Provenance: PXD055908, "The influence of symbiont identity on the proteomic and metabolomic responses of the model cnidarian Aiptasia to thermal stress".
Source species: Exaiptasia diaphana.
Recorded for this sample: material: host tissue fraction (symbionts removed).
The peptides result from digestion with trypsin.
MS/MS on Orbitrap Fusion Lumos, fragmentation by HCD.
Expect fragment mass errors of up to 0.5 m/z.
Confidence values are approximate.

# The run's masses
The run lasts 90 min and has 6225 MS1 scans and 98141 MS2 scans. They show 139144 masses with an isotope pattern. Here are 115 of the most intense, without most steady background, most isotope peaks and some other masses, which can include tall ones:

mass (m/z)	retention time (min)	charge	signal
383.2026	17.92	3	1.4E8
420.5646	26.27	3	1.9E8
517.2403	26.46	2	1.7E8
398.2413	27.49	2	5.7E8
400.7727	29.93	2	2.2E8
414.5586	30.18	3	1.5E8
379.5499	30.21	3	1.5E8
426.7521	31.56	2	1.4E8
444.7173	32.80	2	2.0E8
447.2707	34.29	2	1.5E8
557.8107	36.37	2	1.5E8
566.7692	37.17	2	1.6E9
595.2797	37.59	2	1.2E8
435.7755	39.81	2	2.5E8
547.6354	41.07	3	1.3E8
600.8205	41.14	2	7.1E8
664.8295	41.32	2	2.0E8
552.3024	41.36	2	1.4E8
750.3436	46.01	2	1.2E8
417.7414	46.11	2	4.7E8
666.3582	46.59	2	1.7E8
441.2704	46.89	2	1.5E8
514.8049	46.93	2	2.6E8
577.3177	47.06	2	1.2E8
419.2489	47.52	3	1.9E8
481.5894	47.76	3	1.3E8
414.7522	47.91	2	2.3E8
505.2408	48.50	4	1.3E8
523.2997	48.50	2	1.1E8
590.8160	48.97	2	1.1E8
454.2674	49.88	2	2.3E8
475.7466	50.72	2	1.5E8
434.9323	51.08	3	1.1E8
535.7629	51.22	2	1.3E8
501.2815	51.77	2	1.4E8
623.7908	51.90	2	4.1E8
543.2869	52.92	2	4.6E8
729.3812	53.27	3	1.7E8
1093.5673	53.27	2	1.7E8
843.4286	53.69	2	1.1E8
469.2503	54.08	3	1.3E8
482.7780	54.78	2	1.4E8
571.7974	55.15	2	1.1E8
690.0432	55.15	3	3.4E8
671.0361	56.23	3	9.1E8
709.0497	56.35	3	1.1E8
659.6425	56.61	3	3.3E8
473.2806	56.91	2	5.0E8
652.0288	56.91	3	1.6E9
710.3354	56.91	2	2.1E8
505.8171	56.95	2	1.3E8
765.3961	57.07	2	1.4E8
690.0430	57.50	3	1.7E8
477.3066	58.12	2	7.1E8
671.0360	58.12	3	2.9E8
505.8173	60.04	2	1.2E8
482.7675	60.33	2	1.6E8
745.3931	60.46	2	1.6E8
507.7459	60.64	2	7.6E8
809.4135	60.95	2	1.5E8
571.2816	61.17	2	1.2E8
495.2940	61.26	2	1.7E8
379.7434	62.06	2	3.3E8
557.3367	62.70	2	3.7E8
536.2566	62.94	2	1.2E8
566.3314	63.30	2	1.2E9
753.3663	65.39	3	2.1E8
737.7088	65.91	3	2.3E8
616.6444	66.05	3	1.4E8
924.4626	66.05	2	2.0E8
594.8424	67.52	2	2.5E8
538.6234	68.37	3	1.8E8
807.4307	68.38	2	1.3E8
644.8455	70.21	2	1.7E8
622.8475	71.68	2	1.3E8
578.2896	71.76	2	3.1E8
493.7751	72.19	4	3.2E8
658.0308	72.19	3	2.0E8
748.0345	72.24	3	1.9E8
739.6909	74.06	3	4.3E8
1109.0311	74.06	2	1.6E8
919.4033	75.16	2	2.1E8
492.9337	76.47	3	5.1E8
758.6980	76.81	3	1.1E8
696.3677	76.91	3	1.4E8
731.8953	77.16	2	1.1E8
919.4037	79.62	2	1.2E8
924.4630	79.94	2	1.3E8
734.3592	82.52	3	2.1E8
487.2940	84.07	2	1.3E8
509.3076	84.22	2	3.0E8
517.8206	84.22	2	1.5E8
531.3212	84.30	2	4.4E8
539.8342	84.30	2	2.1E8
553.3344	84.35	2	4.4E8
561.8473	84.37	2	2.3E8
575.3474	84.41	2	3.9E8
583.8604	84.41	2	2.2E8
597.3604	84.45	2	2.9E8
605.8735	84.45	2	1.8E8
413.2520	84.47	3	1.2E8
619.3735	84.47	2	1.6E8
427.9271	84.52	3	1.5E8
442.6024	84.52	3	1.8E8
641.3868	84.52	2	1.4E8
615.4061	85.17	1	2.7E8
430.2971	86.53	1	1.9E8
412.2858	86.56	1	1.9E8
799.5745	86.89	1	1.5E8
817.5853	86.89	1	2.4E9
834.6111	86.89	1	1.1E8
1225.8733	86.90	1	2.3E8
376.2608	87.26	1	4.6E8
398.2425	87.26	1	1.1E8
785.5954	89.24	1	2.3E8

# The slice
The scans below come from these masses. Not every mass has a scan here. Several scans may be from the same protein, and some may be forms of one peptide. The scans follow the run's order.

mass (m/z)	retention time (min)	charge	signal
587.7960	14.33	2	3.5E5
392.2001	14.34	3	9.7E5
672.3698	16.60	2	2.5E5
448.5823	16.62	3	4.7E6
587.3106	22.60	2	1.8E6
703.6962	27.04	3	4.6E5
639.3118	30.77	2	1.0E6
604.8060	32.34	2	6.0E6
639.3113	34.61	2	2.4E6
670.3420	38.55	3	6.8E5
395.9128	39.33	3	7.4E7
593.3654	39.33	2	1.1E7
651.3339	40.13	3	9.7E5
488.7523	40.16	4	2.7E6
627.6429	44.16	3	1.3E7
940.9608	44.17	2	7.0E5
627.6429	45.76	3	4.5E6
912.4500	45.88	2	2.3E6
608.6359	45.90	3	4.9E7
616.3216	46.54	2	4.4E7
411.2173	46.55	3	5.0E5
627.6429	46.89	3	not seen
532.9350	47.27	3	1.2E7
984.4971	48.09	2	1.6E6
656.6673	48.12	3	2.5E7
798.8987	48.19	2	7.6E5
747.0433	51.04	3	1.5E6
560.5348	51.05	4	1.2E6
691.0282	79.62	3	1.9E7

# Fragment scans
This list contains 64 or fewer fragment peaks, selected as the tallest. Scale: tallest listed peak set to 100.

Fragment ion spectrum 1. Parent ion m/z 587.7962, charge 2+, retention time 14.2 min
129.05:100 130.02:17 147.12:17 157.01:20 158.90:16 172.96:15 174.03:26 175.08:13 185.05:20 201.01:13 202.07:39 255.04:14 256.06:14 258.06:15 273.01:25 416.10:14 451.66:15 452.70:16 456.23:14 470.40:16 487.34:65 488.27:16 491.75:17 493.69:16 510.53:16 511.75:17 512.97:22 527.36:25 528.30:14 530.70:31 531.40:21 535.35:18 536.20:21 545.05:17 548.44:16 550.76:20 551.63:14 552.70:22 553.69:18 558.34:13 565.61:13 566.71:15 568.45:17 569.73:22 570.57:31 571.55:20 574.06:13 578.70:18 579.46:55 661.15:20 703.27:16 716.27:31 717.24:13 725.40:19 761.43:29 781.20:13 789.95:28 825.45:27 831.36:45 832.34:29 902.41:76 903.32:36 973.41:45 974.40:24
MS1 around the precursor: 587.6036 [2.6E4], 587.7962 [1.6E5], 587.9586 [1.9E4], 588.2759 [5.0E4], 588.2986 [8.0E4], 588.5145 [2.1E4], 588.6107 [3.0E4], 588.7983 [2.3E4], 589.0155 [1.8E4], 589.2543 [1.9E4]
Fragment matches: y_1-H2O = 129.05 | y_1 = 147.12 | a_2 = 174.03 | b_2-NH3 = 185.05 | b_2 = 202.07 | b_3-H2O = 255.04 | b_3-NH3 = 256.06 | b_3 = 273.01 | y_3 or y_7++ = 416.10 | y_8++ = 451.66 | y_4 or y_9++ = 487.34 | y_10++ = 530.70 | prec-H2O++ = 578.70 | y_6 = 716.27 | y_6 M+1 = 717.24 | y_7 = 831.36 | y_7 M+1 = 832.34 | y_8 = 902.41 | y_8 M+1 = 903.32 | y_9 = 973.41 | y_9 M+1 = 974.40
Candidate: NSAADNDALRK
Estimated confidence: firm, 99%

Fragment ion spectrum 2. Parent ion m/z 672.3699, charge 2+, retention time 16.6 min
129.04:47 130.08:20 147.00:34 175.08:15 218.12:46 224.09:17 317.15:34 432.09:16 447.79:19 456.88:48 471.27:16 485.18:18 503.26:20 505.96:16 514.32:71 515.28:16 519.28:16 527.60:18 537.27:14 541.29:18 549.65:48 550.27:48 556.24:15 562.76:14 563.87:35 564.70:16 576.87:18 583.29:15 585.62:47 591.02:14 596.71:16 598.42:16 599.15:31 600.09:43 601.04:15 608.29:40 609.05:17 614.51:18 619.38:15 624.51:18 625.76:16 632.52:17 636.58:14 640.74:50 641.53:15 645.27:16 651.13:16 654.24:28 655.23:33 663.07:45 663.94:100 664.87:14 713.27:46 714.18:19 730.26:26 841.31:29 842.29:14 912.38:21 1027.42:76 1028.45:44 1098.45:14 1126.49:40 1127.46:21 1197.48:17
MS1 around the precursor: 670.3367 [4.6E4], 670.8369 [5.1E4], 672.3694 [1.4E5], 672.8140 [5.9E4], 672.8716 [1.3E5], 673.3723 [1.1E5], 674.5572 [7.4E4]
Fragment matches: y_1-H2O = 129.04 | y_1 = 147.00 | y_2 = 218.12 | y_3 = 317.15 | y_4 = 432.09 | b_8++ = 456.88 | b_4 = 471.27 | y_5-H2O = 485.18 | y_5 = 503.26 | b_9++ = 514.32 | b_10++ = 563.87 | b_5-NH3 = 583.29 | b_5 = 600.09 | b_5 M+1 = 601.04 | prec-H2O++ = 663.07 | b_6 = 713.27 | b_6 M+1 = 714.18 | b_7 = 841.31 | b_7 M+1 = 842.29 | b_8 = 912.38 | b_9 = 1027.42 | b_9 M+1 = 1028.45 | y_10-H2O or a_10 = 1098.45 | b_10 = 1126.49 | b_10 M+1 = 1127.46 | b_11 = 1197.48
Candidate: ARNEELKADVAK
Estimated confidence: firm, 99%

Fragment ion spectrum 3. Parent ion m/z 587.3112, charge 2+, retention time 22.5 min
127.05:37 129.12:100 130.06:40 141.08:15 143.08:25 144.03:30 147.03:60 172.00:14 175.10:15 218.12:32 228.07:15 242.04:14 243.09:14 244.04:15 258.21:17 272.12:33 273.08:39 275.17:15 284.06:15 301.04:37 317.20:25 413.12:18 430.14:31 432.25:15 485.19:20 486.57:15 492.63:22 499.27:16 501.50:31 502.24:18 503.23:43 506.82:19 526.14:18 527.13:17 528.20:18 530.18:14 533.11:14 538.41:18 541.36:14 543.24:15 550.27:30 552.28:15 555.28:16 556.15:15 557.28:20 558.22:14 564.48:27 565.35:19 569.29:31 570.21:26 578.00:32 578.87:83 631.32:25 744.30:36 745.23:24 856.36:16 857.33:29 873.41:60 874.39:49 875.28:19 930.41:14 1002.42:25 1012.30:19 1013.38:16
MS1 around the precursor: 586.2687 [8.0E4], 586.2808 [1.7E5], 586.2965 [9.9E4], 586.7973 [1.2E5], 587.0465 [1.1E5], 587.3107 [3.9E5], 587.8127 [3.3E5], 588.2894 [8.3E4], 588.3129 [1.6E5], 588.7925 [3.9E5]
Against scan 2, the neutral mass is about 170.12 Da lighter. Shared peaks include that scan's y_1, y_2, y_3, y_4 and y_5. Moved by the same mass: that scan's b_4 to 301.04 (b_2 here), b_5 to 430.14 (b_3 here), b_6 to 543.24 (b_4 here), b_9 to 857.33 (b_7 here).
Fragment matches: y_1-H2O = 129.12 | a_1 = 144.03 | y_1 = 147.03 | b_1 = 172.00 | y_2 = 218.12 | a_2 = 273.08 | b_2-NH3 = 284.06 | b_2 = 301.04 | y_3 = 317.20 | b_3-NH3 = 413.12 | b_3 = 430.14 | y_4 = 432.25 | y_5-H2O = 485.19 | y_5 = 503.23 | b_4-NH3 = 526.14 | b_4 = 543.24 | prec-H2O++ = 578.00 | y_6 = 631.32 | y_7 = 744.30 | b_7 = 857.33 | y_8 = 873.41 | y_9 = 1002.42
Candidate: [Carbamidomethyl]-NEELKADVAK
Estimated confidence: fair, 70%
Other possibilities: NE[Carbamidomethyl]ELKADVAK [speculative, 15%]; anything else [speculative, 15%]

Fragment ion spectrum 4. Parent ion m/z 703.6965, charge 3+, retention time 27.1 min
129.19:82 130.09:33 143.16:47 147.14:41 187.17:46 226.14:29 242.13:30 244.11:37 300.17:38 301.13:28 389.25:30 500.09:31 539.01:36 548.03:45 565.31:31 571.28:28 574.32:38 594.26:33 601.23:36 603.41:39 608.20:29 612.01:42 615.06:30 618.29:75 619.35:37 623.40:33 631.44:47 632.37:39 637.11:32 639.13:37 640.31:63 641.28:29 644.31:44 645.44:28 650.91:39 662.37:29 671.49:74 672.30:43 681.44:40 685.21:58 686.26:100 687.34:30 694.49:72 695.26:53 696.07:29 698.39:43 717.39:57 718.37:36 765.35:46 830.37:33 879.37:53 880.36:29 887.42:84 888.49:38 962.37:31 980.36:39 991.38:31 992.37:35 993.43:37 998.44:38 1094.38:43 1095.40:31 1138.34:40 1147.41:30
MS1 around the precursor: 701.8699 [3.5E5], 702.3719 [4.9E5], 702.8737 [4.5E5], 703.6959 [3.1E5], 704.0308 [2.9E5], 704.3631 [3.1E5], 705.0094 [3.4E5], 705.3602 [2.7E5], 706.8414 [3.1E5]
Fragment matches: y_1 = 147.14 | a_2 = 187.17 | y_3 = 389.25 | b_9++ = 548.03 | y_10++ = 565.31 | b_10++ = 612.01 | y_5 = 618.29 | y_5 M+1 = 619.35 | b_11++ = 640.31 | y_6 = 717.39 | b_6 = 765.35 | y_7 = 830.37 | b_7 = 879.37 | b_7 M+1 = 880.36 | y_8 = 887.42 | y_8 M+1 = 888.49 | b_8 = 980.36
Candidate: TINH[Carbamidomethyl]LENTNQGLVNDKNK
Estimated confidence: tentative, 55%
Other possibilities: TINHLE[Carbamidomethyl]NTNQGLVNDKNK [speculative, 10%]; [Carbamidomethyl]-TINHLENTNQGLVNDKNK [speculative, 5%]; anything else [speculative, 30%]

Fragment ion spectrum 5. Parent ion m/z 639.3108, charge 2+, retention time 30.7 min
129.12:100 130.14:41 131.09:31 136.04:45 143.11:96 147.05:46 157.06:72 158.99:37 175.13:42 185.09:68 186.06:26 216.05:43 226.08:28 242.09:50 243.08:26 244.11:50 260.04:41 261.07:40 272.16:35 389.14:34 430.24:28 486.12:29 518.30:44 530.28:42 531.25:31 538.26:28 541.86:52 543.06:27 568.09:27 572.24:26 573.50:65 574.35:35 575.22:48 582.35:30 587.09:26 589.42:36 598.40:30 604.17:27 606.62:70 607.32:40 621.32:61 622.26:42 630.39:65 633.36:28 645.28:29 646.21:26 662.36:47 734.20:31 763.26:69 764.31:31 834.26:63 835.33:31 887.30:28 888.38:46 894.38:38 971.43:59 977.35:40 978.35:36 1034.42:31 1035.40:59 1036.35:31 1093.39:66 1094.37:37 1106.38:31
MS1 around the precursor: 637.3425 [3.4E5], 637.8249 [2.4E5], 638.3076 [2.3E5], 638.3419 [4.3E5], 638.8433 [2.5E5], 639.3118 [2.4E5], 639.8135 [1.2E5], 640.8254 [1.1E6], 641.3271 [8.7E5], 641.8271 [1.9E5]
Fragment matches: y_1 = 147.05 | a_2 = 157.06 | imm W = 158.99 | b_2 = 185.09 | a_3 = 244.11 | b_3 = 272.16 | y_3 = 389.14 | y_9-H2O++ = 538.26 | y_4 = 575.22 | prec-H2O++ = 630.39 | y_5-NH3 = 645.28 | y_5 = 662.36 | y_6 = 763.26 | y_6 M+1 = 764.31 | y_7 = 834.26 | y_7 M+1 = 835.33 | y_9 = 1093.39 | y_9 M+1 = 1094.37
Candidate: LASD[Carbamidomethyl]ATSWQNK
Estimated confidence: fair, 70%
Other possibilities: anything else [speculative, 30%]

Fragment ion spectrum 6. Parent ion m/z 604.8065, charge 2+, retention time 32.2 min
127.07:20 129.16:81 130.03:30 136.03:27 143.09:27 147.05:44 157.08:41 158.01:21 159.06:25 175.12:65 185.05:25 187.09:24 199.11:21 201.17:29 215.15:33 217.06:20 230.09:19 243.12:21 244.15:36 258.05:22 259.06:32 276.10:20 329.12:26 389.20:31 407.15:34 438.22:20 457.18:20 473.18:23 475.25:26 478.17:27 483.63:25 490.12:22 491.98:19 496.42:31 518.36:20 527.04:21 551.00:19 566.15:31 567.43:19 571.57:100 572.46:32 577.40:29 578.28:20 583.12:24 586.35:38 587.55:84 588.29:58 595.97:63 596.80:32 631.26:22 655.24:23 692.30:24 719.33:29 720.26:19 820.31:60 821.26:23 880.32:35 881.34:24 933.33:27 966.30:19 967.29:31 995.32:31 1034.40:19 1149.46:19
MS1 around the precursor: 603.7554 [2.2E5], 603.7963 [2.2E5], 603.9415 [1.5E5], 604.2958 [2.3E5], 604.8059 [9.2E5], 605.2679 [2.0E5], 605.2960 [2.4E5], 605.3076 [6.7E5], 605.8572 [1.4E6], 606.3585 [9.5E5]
Fragment matches: a_1 = 129.16 | y_1-H2O = 157.08 | y_1 = 175.12 | y_2-H2O = 258.05 | y_2 = 276.10 | b_2 = 329.12 | y_3 = 389.20 | y_4 = 518.36 | y_8++ = 527.04 | prec-H2O++ = 595.97 | b_6 = 820.31 | b_6 M+1 = 821.26 | y_7 = 880.32 | y_7 M+1 = 881.34 | b_7 = 933.33 | b_8 = 1034.40
Candidate: RD[Carbamidomethyl]FQSELTR
Estimated confidence: tentative, 60%
Other possibilities: [Carbamidomethyl]-RDFQSELTR [speculative, 10%]; anything else [speculative, 30%]

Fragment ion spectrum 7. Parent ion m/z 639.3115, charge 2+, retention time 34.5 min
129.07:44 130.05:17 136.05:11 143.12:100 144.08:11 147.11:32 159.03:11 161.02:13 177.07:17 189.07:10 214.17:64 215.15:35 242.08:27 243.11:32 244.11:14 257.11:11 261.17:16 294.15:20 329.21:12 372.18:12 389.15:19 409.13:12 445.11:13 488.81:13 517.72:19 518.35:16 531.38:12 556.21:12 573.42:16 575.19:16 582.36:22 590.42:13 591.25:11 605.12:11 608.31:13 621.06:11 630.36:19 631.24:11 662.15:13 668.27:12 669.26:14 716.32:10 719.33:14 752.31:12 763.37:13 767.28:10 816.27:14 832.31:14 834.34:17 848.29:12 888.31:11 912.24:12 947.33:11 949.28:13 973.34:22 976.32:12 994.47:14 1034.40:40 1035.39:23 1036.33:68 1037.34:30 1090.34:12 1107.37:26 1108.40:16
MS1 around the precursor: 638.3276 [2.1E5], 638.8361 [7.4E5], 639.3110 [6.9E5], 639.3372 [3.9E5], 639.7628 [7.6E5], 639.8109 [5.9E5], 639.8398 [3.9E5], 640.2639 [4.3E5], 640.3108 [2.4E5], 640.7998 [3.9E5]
Fragment matches: y_1-H2O = 129.07 | a_1 = 143.12 | y_1 = 147.11 | imm W = 159.03 | a_2 = 214.17 | b_2 = 242.08 | y_2-H2O = 243.11 | y_2 = 261.17 | b_3 = 329.21 | y_3-NH3 = 372.18 | y_3 = 389.15 | y_4 = 575.19 | prec-H2O++ = 630.36 | y_5 = 662.15 | y_6 = 763.37 | y_7 = 834.34 | y_8 = 949.28 | y_9 = 1036.33 | y_9 M+1 = 1037.34 | y_10 = 1107.37 | y_10 M+1 = 1108.40
Candidate: [Carbamidomethyl]-LASDATSWQNK
Estimated confidence: fair, 70%
Other possibilities: anything else [speculative, 30%]

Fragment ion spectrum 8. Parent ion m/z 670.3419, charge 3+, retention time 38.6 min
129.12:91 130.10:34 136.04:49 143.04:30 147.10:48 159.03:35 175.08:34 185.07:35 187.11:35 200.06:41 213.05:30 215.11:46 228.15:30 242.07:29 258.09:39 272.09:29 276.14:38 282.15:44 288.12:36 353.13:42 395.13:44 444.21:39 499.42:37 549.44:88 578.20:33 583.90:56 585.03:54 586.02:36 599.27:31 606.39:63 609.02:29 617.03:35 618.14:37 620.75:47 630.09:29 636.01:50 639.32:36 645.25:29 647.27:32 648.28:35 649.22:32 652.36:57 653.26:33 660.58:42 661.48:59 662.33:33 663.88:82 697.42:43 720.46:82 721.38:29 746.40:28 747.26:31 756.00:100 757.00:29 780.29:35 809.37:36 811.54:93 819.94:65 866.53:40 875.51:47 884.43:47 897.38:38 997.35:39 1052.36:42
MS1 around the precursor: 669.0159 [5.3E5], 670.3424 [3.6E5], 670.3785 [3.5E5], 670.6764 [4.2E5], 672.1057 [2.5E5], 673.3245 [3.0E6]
Fragment matches: y_1-H2O = 129.12 | y_1 = 147.10 | a_2 = 215.11 | y_10++ = 606.39 | y_11++ = 663.88 | y_5 = 697.42 | y_12++ = 720.46 | y_13++ = 756.00 | y_14++ = 819.94 | y_15++ = 884.43 | y_7 = 897.38
Candidate: ELQQALDSQVAEH[Carbamidomethyl]AERK
Estimated confidence: tentative, 55%
Other possibilities: ELQQALDSQVAEHAE[Carbamidomethyl]RK [speculative, 20%]; anything else [speculative, 25%]

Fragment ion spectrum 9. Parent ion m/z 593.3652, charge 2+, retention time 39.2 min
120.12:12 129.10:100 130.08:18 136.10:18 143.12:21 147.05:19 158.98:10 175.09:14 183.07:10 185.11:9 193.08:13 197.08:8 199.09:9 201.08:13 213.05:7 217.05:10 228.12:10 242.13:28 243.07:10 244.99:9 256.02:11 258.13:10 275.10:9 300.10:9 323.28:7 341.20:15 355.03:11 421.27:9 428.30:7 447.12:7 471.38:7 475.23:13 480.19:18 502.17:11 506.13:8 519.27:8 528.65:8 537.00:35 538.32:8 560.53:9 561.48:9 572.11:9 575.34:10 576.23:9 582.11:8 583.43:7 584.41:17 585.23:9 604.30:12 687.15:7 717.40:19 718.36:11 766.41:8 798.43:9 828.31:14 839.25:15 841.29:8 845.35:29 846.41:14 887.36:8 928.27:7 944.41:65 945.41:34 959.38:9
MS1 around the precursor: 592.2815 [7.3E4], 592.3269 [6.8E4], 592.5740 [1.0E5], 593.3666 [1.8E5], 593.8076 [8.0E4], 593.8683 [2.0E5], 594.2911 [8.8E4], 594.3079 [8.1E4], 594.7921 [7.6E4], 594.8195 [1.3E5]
Fragment matches: y_1-H2O = 129.10 | y_1 = 147.05 | b_2 = 242.13 | y_2-NH3 = 258.13 | y_2 = 275.10 | b_3-H2O = 323.28 | b_3 = 341.20 | y_4 = 475.23 | y_9++ = 537.00 | prec-H2O++ = 584.41 | y_5 = 604.30 | y_6 = 717.40 | y_6 M+1 = 718.36 | b_7 = 798.43 | y_7 = 845.35 | y_7 M+1 = 846.41 | y_8 = 944.41 | y_8 M+1 = 945.41
Candidate: LKVQIESLQK
Estimated confidence: firm, 99%

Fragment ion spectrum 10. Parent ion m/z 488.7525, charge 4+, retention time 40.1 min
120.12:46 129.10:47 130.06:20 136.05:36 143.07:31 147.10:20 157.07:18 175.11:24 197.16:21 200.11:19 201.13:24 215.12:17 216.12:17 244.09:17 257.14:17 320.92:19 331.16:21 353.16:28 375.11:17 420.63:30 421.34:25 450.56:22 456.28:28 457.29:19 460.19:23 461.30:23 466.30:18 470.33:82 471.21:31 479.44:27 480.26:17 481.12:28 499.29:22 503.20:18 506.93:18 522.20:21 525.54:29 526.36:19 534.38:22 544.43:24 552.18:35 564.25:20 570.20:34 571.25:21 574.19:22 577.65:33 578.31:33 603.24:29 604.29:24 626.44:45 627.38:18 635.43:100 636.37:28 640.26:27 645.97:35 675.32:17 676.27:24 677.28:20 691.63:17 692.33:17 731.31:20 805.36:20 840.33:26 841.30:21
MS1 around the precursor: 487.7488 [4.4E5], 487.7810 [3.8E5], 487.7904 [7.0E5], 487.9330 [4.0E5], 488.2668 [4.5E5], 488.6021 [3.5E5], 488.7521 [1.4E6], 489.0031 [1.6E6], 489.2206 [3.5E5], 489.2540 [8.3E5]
Fragment matches: y_1-H2O = 129.10 | y_1 = 147.10 | a_2 = 215.12 | b_3-H2O = 353.16 | y_8++ = 470.33 | b_4-H2O = 481.12 | b_4 = 499.29 | y_4 = 503.20 | y_9++ = 534.38 | b_5-H2O = 552.18 | b_5 = 570.20 | y_10++ = 577.65 | y_11++ = 635.43 | y_5 = 640.26 | y_7 = 840.33
Candidate: ELQQALDSQVAEHAERK
Estimated confidence: firm, 99%

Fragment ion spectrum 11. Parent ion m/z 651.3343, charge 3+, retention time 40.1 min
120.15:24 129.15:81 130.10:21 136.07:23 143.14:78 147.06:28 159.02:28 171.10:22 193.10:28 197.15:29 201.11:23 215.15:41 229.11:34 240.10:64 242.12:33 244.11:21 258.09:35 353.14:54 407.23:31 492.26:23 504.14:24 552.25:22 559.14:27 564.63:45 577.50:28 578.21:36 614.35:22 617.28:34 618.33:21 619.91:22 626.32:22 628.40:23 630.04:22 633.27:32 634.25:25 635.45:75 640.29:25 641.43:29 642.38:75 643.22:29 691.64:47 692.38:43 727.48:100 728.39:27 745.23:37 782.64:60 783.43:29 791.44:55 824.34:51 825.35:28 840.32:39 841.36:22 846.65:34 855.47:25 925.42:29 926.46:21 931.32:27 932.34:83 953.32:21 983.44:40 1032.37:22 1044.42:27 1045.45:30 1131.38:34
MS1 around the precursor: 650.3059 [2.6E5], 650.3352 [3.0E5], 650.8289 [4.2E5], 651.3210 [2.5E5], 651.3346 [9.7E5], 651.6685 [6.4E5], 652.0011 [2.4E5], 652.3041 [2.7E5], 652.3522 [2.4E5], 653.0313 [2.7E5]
Same neutral mass as scan 10, in a different charge state and at about the same time. Recurring here: scan 10's y_1, y_5, y_7 and y_11++.
Fragment matches: y_1-H2O = 129.15 | y_1 = 147.06 | a_2 = 215.15 | b_3-H2O = 353.14 | b_5-H2O = 552.25 | y_10++ = 578.21 | y_11-H2O++ = 626.32 | y_11++ = 635.45 | y_5 = 640.29 | y_12++ = 691.64 | y_13++ = 727.48 | y_14++ = 791.44 | y_7 = 840.32 | y_7 M+1 = 841.36 | y_15++ = 855.47
Candidate: ELQQALDSQVAEHAERK
Estimated confidence: firm, 99%

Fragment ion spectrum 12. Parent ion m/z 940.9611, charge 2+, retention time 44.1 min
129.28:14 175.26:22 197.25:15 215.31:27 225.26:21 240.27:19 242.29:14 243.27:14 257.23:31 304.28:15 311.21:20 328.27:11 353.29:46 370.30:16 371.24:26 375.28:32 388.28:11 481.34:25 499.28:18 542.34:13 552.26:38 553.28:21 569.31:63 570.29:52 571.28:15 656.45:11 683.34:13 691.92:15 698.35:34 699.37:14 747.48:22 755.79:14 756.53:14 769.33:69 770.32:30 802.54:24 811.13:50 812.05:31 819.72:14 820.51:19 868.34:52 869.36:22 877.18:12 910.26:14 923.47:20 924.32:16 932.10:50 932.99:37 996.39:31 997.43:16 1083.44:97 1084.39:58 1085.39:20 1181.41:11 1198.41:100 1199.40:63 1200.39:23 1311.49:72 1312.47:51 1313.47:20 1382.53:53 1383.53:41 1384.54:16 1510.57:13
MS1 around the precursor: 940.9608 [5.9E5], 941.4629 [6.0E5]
Compared with scan 10, the neutral mass is about 71.07 Da lighter. The peaks in common include scan 10's b_4. Moved by the same mass: scan 10's y_5 to 569.31 (y_4 here), y_7 to 769.33 (y_6 here).
Fragment matches: y_1 = 175.26 | y_2 = 304.28 | b_3 = 371.24 | y_3 = 375.28 | b_4-H2O = 481.34 | b_4 = 499.28 | y_9++ or a_5 = 542.34 | b_5-H2O = 552.26 | y_4 = 569.31 | y_11++ = 656.45 | b_6 = 683.34 | y_12++ = 691.92 | y_5 = 698.35 | y_5 M+1 = 699.37 | y_13++ = 755.79 | y_6 = 769.33 | y_14++ = 819.72 | y_7 = 868.34 | y_7 M+1 = 869.36 | prec-H2O++ = 932.10 | y_8 = 996.39 | y_8 M+1 = 997.43 | y_9 = 1083.44 | y_9 M+1 = 1084.39 | y_10-NH3 = 1181.41 | y_10 = 1198.41 | y_10 M+1 = 1199.40 | y_11 = 1311.49 | y_12 = 1382.53 | y_12 M+1 = 1383.53 | y_13 = 1510.57
Candidate: ELQQALDSQVAEH[Carbamidomethyl]AER
Estimated confidence: good, 90%

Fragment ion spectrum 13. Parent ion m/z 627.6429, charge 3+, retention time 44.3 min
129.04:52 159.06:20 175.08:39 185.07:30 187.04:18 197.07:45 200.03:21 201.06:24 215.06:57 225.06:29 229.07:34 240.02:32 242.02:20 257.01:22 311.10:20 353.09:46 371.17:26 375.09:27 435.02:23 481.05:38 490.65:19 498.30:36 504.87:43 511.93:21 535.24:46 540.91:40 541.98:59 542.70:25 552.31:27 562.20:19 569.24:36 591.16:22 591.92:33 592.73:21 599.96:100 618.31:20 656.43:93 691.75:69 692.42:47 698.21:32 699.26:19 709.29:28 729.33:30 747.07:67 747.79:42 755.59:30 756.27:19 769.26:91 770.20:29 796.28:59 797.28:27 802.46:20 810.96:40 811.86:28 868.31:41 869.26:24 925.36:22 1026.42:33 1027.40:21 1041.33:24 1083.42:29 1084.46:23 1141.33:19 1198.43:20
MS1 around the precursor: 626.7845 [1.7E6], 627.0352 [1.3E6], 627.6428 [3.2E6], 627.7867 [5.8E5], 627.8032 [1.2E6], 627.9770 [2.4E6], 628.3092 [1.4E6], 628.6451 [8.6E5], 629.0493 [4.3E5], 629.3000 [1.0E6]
The same neutral mass as scan 12, in a different charge state and at about the same time. The peaks in common include that scan's y_5, y_6, y_7, y_9, y_10, y_11++, y_12++ and y_13++.
Fragment matches: y_1 = 175.08 | a_2 = 215.06 | b_2-H2O = 225.06 | b_3-H2O = 353.09 | b_3 = 371.17 | y_3 = 375.09 | y_9++ = 541.98 | b_5-H2O or y_4-NH3 = 552.31 | y_4 = 569.24 | y_10++ = 599.96 | y_11++ = 656.43 | y_12++ = 691.75 | y_5 = 698.21 | y_5 M+1 = 699.26 | y_13++ = 756.27 | y_6 = 769.26 | y_6 M+1 = 770.20 | y_7 = 868.31 | y_7 M+1 = 869.26 | y_9 = 1083.42 | y_9 M+1 = 1084.46 | y_10 = 1198.43
Candidate: ELQQALDSQVAEH[Carbamidomethyl]AER
Estimated confidence: fair, 65%
Other possibilities: ELQQALDSQVAE[Carbamidomethyl]HAER [speculative, 10%]; anything else [speculative, 25%]

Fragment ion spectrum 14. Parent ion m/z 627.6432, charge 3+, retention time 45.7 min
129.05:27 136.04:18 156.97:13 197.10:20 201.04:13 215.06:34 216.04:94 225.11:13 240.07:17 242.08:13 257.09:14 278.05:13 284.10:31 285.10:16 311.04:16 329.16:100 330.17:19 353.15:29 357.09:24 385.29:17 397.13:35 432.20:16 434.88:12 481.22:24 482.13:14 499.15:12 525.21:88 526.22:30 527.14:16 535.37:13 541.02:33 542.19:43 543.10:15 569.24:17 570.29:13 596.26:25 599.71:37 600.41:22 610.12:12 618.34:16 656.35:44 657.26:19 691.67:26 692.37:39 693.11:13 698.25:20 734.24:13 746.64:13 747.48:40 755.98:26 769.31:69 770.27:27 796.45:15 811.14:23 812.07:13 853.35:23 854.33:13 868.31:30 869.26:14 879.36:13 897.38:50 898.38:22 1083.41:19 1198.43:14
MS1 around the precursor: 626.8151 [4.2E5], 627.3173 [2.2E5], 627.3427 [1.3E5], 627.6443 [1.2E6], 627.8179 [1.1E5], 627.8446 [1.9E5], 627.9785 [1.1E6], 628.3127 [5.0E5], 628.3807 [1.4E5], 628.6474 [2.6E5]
The same neutral mass as scan 12, in a different charge state, but 2 min later. A modification may sit on another residue here, which would move the fragments between the two sites. The peaks in common include scan 12's y_4, y_5, y_6, y_7, y_9, y_10, y_11++ and y_13++.
Fragment matches: a_2 = 215.06 | b_2-H2O = 225.11 | b_3-H2O = 353.15 | y_6++ = 385.29 | y_3 = 432.20 | b_4-H2O = 481.22 | b_4 or y_8++ = 499.15 | y_9++ = 542.19 | y_4 = 569.24 | y_10++ = 599.71 | y_11++ = 656.35 | y_5 = 698.25 | y_13++ = 755.98 | y_6 = 769.31 | y_6 M+1 = 770.27 | y_7 = 868.31 | y_7 M+1 = 869.26 | y_9 = 1083.41 | y_10 = 1198.43
Candidate: ELQQALDSQVAEHAE[Carbamidomethyl]R
Estimated confidence: tentative, 55%
Other possibilities: ELQQALDSQVAEH[Carbamidomethyl]AER [speculative, 20%]; anything else [speculative, 25%]

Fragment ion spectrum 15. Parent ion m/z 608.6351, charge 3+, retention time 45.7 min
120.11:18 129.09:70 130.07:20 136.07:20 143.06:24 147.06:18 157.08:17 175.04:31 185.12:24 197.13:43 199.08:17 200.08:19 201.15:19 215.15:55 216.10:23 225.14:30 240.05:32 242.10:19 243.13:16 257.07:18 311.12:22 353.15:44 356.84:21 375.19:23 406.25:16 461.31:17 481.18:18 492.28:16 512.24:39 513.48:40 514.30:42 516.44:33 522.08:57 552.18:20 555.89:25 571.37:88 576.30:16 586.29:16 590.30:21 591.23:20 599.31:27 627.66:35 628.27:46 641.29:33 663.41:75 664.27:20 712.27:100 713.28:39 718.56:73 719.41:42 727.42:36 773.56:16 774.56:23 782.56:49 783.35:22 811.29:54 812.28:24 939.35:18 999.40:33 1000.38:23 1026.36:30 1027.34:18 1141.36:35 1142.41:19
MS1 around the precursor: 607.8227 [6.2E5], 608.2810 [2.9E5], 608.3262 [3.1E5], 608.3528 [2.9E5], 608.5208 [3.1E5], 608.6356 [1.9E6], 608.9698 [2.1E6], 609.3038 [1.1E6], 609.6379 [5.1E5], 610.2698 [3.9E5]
Against scan 12, the neutral mass is about 57.02 Da lighter. Recurring here: scan 12's y_1 and y_3. Shifted by that mass: scan 12's y_4 to 512.24, y_5 to 641.29, y_6 to 712.27, y_7 to 811.29, y_8 to 939.35.
Fragment matches: y_1-H2O = 157.08 | y_1 = 175.04 | a_2 = 215.15 | b_2-H2O = 225.14 | b_3-H2O = 353.15 | y_6++ = 356.84 | y_3 = 375.19 | y_7++ = 406.25 | y_8-H2O++ = 461.31 | b_4-H2O = 481.18 | y_4 = 512.24 | y_9++ = 513.48 | b_5-H2O = 552.18 | y_10++ = 571.37 | y_11++ = 628.27 | y_5 = 641.29 | y_12++ = 663.41 | y_6 = 712.27 | y_6 M+1 = 713.28 | y_13++ = 727.42 | y_7 = 811.29 | y_7 M+1 = 812.28 | y_8 = 939.35 | y_9 = 1026.36 | y_9 M+1 = 1027.34 | y_10 = 1141.36 | y_10 M+1 = 1142.41
Candidate: ELQQALDSQVAEHAER
Estimated confidence: firm, 99%

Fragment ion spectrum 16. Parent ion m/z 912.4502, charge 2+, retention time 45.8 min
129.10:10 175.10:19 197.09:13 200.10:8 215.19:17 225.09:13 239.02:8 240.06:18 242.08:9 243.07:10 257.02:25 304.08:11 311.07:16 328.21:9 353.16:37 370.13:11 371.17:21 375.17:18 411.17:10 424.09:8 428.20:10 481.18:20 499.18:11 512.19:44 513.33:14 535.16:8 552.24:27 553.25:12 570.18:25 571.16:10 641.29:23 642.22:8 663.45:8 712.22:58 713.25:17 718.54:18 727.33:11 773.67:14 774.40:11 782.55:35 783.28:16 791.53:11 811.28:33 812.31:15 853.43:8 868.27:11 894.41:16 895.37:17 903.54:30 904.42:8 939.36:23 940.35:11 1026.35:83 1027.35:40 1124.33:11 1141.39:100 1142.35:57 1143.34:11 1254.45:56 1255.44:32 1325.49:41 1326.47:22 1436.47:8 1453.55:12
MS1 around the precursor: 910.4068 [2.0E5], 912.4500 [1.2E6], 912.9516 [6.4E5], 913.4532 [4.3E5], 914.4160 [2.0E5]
Same neutral mass as scan 15, in a different charge state and at about the same time. Shared peaks include scan 15's y_5, y_6, y_7, y_8, y_9, y_10, y_12++ and y_13++.
Fragment matches: y_1 = 175.10 | b_2-H2O = 225.09 | b_2 = 243.07 | y_2 = 304.08 | b_3-H2O = 353.16 | b_3 = 371.17 | y_3 = 375.17 | b_4-H2O = 481.18 | b_4 = 499.18 | y_4 = 512.19 | y_4 M+1 = 513.33 | b_5-H2O = 552.24 | b_5 = 570.18 | b_5 M+1 = 571.16 | y_5 = 641.29 | y_5 M+1 = 642.22 | y_12++ = 663.45 | y_6 = 712.22 | y_6 M+1 = 713.25 | y_13++ = 727.33 | y_14++ = 791.53 | y_7 = 811.28 | y_7 M+1 = 812.31 | b_8-NH3 = 868.27 | prec-H2O++ = 903.54 | y_8 = 939.36 | y_8 M+1 = 940.35 | y_9 = 1026.35 | y_9 M+1 = 1027.35 | y_10 = 1141.39 | y_10 M+1 = 1142.35 | y_11 = 1254.45 | y_11 M+1 = 1255.44 | y_12 = 1325.49 | y_12 M+1 = 1326.47 | y_13-NH3 = 1436.47 | y_13 = 1453.55
Candidate: ELQQALDSQVAEHAER
Estimated confidence: firm, 99%

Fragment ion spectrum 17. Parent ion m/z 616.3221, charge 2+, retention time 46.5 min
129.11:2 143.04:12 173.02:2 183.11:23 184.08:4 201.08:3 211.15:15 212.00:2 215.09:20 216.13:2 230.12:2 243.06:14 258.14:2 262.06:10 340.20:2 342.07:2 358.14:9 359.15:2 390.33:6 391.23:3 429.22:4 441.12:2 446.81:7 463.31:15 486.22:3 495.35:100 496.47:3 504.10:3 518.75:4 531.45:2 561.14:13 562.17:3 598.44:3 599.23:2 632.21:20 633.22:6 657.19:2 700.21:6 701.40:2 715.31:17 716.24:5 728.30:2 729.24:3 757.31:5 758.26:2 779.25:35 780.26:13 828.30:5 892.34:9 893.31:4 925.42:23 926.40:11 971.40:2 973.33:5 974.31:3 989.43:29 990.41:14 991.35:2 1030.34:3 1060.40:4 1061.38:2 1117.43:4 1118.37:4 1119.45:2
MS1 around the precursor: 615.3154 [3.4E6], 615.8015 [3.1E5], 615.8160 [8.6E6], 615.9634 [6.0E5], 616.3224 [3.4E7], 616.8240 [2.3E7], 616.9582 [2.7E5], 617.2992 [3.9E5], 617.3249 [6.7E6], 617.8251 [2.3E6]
Fragment matches: a_2 = 215.09 | b_2 = 243.06 | y_2 = 262.06 | y_8++ = 446.81 | y_9++ = 495.35 | y_4 = 504.10 | y_5 = 561.14 | y_5 M+1 = 562.17 | y_6 = 632.21 | y_6 M+1 = 633.22 | b_7 = 728.30 | y_7 = 779.25 | y_7 M+1 = 780.26 | y_8 = 892.34 | y_8 M+1 = 893.31 | y_9-H2O = 971.40 | y_9 = 989.43 | y_9 M+1 = 990.41
Candidate: IEPIM[Oxidation]AGLESR
Estimated confidence: firm, 99%

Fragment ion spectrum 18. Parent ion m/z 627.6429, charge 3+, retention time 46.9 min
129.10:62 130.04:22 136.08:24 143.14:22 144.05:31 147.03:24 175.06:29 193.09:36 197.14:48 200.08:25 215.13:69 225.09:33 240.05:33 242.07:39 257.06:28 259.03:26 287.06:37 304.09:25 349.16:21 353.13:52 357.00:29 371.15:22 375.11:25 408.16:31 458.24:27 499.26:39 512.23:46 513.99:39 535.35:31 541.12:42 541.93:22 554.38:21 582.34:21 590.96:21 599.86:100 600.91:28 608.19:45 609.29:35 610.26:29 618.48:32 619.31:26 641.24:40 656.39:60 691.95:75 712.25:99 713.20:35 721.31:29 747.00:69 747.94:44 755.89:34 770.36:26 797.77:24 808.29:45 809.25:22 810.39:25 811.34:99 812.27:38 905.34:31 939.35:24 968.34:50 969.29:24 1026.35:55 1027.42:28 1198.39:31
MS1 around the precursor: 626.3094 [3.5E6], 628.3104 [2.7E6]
The same neutral mass as scan 12, in a different charge state, but 3 min later. A modification may sit on another residue here, which would move the fragments between the two sites. Shared peaks include scan 12's b_4, y_1, y_2, y_3, y_10, y_11++, y_12++ and y_13++.
Fragment matches: y_1 = 175.06 | a_2 = 215.13 | b_2-H2O = 225.09 | y_4++ = 257.06 | y_2 = 304.09 | b_3-H2O = 353.13 | b_3 = 371.15 | y_3 = 375.11 | b_4 = 499.26 | y_4 = 512.23 | y_9++ = 513.99 | y_10-H2O++ = 590.96 | y_10++ = 599.86 | y_5 = 641.24 | y_11++ = 656.39 | y_12++ = 691.95 | y_6 = 712.25 | y_6 M+1 = 713.20 | y_13++ = 755.89 | y_7 = 811.34 | y_7 M+1 = 812.27 | y_8 = 939.35 | y_9 = 1026.35 | y_9 M+1 = 1027.42 | y_10 = 1198.39
Candidate: ELQQALD[Carbamidomethyl]SQVAEHAER
Estimated confidence: good, 90%

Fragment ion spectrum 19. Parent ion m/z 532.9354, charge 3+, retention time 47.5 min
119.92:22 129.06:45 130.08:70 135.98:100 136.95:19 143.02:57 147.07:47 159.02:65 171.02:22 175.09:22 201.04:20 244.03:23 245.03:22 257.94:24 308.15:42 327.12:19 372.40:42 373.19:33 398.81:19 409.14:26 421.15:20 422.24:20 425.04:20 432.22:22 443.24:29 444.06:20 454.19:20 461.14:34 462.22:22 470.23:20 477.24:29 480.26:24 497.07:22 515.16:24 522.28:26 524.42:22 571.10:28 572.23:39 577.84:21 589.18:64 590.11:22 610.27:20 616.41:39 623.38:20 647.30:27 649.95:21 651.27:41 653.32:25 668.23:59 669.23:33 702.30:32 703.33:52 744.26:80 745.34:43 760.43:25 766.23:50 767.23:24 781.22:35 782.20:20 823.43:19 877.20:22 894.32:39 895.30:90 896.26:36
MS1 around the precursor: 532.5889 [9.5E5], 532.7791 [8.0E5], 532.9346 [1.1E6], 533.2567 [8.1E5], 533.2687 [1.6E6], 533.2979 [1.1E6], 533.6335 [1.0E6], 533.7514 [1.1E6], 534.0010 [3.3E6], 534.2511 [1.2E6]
Fragment matches: y_1-H2O = 129.06 | a_1 = 143.02 | y_1 = 147.07 | b_1 = 171.02 | y_2-NH3 = 201.04 | b_2 = 308.15 | b_3 = 409.14 | y_4 = 461.14 | b_4 = 522.28 | y_5 = 589.18 | y_5 M+1 = 590.11 | b_5 = 651.27 | y_6 = 702.30 | b_6 = 766.23 | b_6 M+1 = 767.23 | b_7 = 895.30 | b_7 M+1 = 896.26
Candidate: [Carbamidomethyl]-IHTLEDELQNEAK
Estimated confidence: tentative, 55%
Other possibilities: IH[Carbamidomethyl]TLEDELQNEAK [speculative, 35%]

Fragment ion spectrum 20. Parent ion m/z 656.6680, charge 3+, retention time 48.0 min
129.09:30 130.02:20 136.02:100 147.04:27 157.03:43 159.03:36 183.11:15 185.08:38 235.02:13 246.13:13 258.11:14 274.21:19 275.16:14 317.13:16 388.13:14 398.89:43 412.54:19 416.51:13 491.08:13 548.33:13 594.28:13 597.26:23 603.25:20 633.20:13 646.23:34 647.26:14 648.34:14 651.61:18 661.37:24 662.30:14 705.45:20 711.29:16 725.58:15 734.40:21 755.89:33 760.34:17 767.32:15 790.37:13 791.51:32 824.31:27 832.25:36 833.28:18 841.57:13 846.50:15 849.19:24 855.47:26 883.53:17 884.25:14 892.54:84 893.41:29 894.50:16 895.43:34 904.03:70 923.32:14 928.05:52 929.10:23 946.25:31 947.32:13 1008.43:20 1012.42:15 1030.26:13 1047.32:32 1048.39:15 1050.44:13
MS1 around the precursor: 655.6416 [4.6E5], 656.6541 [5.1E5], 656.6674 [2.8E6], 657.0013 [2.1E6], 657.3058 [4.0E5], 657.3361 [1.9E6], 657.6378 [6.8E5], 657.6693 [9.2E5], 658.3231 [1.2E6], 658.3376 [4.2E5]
Fragment matches: y_1-H2O = 129.09 | imm Y = 136.02 | y_1 = 147.04 | a_2 = 157.03 | imm W = 159.03 | b_2 = 185.08 | y_2-NH3 = 258.11 | y_3 = 388.13 | b_8++ = 416.51 | y_5 = 603.25 | b_7 = 646.23 | b_7 M+1 = 647.26 | y_11++ = 705.45 | y_12++ = 755.89 | y_13++ = 791.51 | b_8 = 832.25 | b_8 M+1 = 833.28 | y_14++ = 849.19 | y_15++ = 892.54 | y_16++ = 928.05 | y_8 = 1008.43
Candidate: LASDATSWQNKYNTLQK
Estimated confidence: firm, 99%

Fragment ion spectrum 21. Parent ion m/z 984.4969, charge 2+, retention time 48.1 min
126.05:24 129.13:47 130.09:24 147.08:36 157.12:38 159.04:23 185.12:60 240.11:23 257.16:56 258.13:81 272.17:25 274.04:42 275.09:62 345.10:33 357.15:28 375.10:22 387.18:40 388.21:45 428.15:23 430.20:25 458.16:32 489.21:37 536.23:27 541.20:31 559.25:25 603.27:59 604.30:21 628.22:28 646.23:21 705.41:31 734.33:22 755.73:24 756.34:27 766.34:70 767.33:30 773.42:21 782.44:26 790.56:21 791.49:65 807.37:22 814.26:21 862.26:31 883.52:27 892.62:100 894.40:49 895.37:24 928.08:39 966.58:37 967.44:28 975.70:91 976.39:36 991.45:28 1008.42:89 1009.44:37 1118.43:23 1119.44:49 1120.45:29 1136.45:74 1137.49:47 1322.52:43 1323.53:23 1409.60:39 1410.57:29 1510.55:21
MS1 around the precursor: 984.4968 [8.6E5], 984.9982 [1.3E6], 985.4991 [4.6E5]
Same neutral mass as scan 20, in a different charge state and at about the same time. The peaks in common include that scan's y_3, y_5, y_8, y_11++, y_12++, y_13++, y_15++ and y_16++.
Fragment matches: y_1 = 147.08 | a_2 = 157.12 | imm W = 159.04 | b_2 = 185.12 | y_2-H2O = 257.16 | b_3 = 272.17 | y_2 = 275.09 | b_4 = 387.18 | y_3 = 388.21 | a_5 = 430.20 | b_5 = 458.16 | y_4 = 489.21 | b_6-H2O = 541.20 | b_6 = 559.25 | y_5 = 603.27 | y_5 M+1 = 604.30 | b_7-H2O = 628.22 | b_7 = 646.23 | y_11++ = 705.41 | y_12++ = 756.34 | y_6 = 766.34 | y_6 M+1 = 767.33 | y_13-H2O++ or b_14-NH3++ = 782.44 | y_13++ = 791.49 | b_8-H2O = 814.26 | y_15-H2O++ = 883.52 | y_15++ = 892.62 | y_7 = 894.40 | y_7 M+1 = 895.37 | y_16++ = 928.08 | prec-H2O++ = 975.70 | prec-NH3++ = 976.39 | y_8-NH3 = 991.45 | y_8 = 1008.42 | y_8 M+1 = 1009.44 | y_9-H2O = 1118.43 | y_9 = 1136.45 | y_9 M+1 = 1137.49 | y_10 = 1322.52 | y_10 M+1 = 1323.53 | y_11 = 1409.60 | y_11 M+1 = 1410.57 | y_12 = 1510.55
Candidate: LASDATSWQNKYNTLQK
Estimated confidence: firm, 99%

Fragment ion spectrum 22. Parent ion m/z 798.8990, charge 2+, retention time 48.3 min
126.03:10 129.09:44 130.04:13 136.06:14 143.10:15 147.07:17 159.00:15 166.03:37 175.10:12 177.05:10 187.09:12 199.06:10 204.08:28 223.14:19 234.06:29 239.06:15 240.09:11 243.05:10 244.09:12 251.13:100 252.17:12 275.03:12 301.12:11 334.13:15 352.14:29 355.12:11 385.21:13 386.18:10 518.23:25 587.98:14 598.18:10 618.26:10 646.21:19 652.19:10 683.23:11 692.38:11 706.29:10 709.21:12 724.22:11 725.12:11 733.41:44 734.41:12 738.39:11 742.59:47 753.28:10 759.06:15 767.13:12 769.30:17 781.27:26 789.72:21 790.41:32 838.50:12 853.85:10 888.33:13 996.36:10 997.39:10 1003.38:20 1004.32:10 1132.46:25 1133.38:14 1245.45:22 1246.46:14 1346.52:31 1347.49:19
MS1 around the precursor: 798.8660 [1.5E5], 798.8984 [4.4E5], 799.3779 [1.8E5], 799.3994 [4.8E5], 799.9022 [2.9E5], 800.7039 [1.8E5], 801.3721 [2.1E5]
Fragment matches: y_1-H2O = 129.09 | y_1 = 147.07 | a_2 = 223.14 | b_2 = 251.13 | b_3-H2O = 334.13 | b_3 = 352.14 | b_6++ = 355.12 | y_4 = 518.23 | y_5 = 646.21 | b_6 = 709.21 | y_12-H2O++ = 733.41 | y_12++ = 742.59 | prec-H2O++ = 789.72 | y_7 = 888.33 | y_8 = 1003.38 | y_8 M+1 = 1004.32 | y_9 = 1132.46 | y_9 M+1 = 1133.38 | y_10 = 1245.45 | y_10 M+1 = 1246.46 | y_11 = 1346.52 | y_11 M+1 = 1347.49
Candidate: IHTLEDELQNE[Carbamidomethyl]AK
Estimated confidence: tentative, 60%
Other possibilities: anything else [tentative, 40%]

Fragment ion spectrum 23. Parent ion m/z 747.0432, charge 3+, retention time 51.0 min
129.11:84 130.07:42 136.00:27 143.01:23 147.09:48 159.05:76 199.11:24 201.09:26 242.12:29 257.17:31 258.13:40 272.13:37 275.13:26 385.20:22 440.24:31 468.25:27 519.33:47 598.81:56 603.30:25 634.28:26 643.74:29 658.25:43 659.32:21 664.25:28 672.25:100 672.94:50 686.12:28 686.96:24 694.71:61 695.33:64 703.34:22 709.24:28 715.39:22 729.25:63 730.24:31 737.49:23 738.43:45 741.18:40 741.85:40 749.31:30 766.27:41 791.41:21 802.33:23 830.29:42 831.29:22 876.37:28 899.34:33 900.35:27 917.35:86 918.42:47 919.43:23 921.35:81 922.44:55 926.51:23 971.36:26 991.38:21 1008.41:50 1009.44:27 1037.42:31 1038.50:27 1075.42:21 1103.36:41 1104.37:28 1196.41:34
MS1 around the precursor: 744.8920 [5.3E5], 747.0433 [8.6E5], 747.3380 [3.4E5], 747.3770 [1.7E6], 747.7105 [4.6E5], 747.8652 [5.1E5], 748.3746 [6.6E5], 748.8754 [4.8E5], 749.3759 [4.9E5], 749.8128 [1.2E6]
Relative to scan 20, the neutral mass is about 271.13 Da heavier. Shared peaks include that scan's y_1, y_5, y_8 and y_13++. Shifted by that mass: scan 20's b_7 to 917.35 (b_9 here), b_8 to 1103.36 (b_10 here).
Fragment matches: imm Y = 136.00 | y_1 = 147.09 | imm W = 159.05 | b_2 or b_5++ = 272.13 | y_2 = 275.13 | b_3 = 385.20 | y_5 = 603.30 | b_6 = 658.25 | b_6 M+1 = 659.32 | b_12-H2O++ = 664.25 | b_7 = 729.25 | b_7 M+1 = 730.24 | b_13++ = 737.49 | prec-H2O+++ = 741.18 | y_6-NH3 = 749.31 | y_6 = 766.27 | y_13++ = 791.41 | a_8 = 802.33 | b_8 = 830.29 | b_8 M+1 = 831.29 | y_7-H2O or b_15++ = 876.37 | b_9 = 917.35 | b_9 M+1 = 918.42 | b_16++ = 926.51 | y_8-NH3 = 991.38 | y_8 = 1008.41 | y_8 M+1 = 1009.44 | b_10 = 1103.36 | b_10 M+1 = 1104.37
Candidate: DRLASDATSWQNKYNTLQK
Estimated confidence: firm, 99%

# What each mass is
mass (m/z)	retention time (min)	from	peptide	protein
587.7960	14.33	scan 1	NSAADNDALRK	Uncharacterized protein (A0A913WWE5)
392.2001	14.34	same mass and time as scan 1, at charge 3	NSAADNDALRK	Uncharacterized protein (A0A913WWE5)
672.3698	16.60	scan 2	ARNEELKADVAK	Uncharacterized protein (A0A913WWE5)
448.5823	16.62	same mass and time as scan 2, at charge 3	ARNEELKADVAK	Uncharacterized protein (A0A913WWE5)
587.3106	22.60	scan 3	[Carbamidomethyl]-NEELKADVAK (site uncertain)	Uncharacterized protein (A0A913WWE5)
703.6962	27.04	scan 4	TINH[Carbamidomethyl]LENTNQGLVNDKNK (uncertain)	Uncharacterized protein (A0A913WWE5), if the peptide is right
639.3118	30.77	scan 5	LASD[Carbamidomethyl]ATSWQNK (uncertain)	Uncharacterized protein (A0A913WWE5), if the peptide is right
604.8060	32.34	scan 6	RD[Carbamidomethyl]FQSELTR (uncertain)	Uncharacterized protein (A0A913WWE5), if the peptide is right
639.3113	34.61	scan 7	[Carbamidomethyl]-LASDATSWQNK (uncertain)	Uncharacterized protein (A0A913WWE5), if the peptide is right
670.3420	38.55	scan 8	ELQQALDSQVAEH[Carbamidomethyl]AERK (uncertain)	Uncharacterized protein (A0A913WWE5), if the peptide is right
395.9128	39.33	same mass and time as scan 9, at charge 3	LKVQIESLQK	Uncharacterized protein (A0A913WWE5)
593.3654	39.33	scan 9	LKVQIESLQK	Uncharacterized protein (A0A913WWE5)
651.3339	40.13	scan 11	ELQQALDSQVAEHAERK	Uncharacterized protein (A0A913WWE5)
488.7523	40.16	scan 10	ELQQALDSQVAEHAERK	Uncharacterized protein (A0A913WWE5)
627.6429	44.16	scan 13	ELQQALDSQVAEH[Carbamidomethyl]AER (uncertain)	Uncharacterized protein (A0A913WWE5), if the peptide is right
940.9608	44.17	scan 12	ELQQALDSQVAEH[Carbamidomethyl]AER	Uncharacterized protein (A0A913WWE5)
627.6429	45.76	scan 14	ELQQALDSQVAEHAE[Carbamidomethyl]R (uncertain)	Uncharacterized protein (A0A913WWE5), if the peptide is right
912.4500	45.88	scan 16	ELQQALDSQVAEHAER	Uncharacterized protein (A0A913WWE5)
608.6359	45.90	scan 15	ELQQALDSQVAEHAER	Uncharacterized protein (A0A913WWE5)
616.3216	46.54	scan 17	IEPIM[Oxidation]AGLESR	Uncharacterized protein (A0A913WWE5)
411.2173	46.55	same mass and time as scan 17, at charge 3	IEPIM[Oxidation]AGLESR	Uncharacterized protein (A0A913WWE5)
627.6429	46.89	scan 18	ELQQALD[Carbamidomethyl]SQVAEHAER	Uncharacterized protein (A0A913WWE5)
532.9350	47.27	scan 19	[Carbamidomethyl]-IHTLEDELQNEAK (site uncertain)	Uncharacterized protein (A0A913WWE5)
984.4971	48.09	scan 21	LASDATSWQNKYNTLQK	Uncharacterized protein (A0A913WWE5)
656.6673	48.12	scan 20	LASDATSWQNKYNTLQK	Uncharacterized protein (A0A913WWE5)
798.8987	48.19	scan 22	IHTLEDELQNE[Carbamidomethyl]AK (uncertain)	Uncharacterized protein (A0A913WWE5), if the peptide is right
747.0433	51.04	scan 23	DRLASDATSWQNKYNTLQK	Uncharacterized protein (A0A913WWE5)
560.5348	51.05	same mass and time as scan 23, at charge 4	DRLASDATSWQNKYNTLQK	Uncharacterized protein (A0A913WWE5)
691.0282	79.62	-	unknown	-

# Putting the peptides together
- Scans 1, 2, 3, 9, 10, 11, 12, 15, 16, 17, 18, 19, 20, 21 and 23: 10 peptides of Uncharacterized protein (A0A913WWE5). These scans cover residues 2230-2242, 2256-2267, 2274-2290, 2302-2312, 2338-2348, 2359-2368 and 2417-2435 of its 2825 residues. Scans 4, 5, 6, 7, 8, 13, 14 and 22 may belong here too.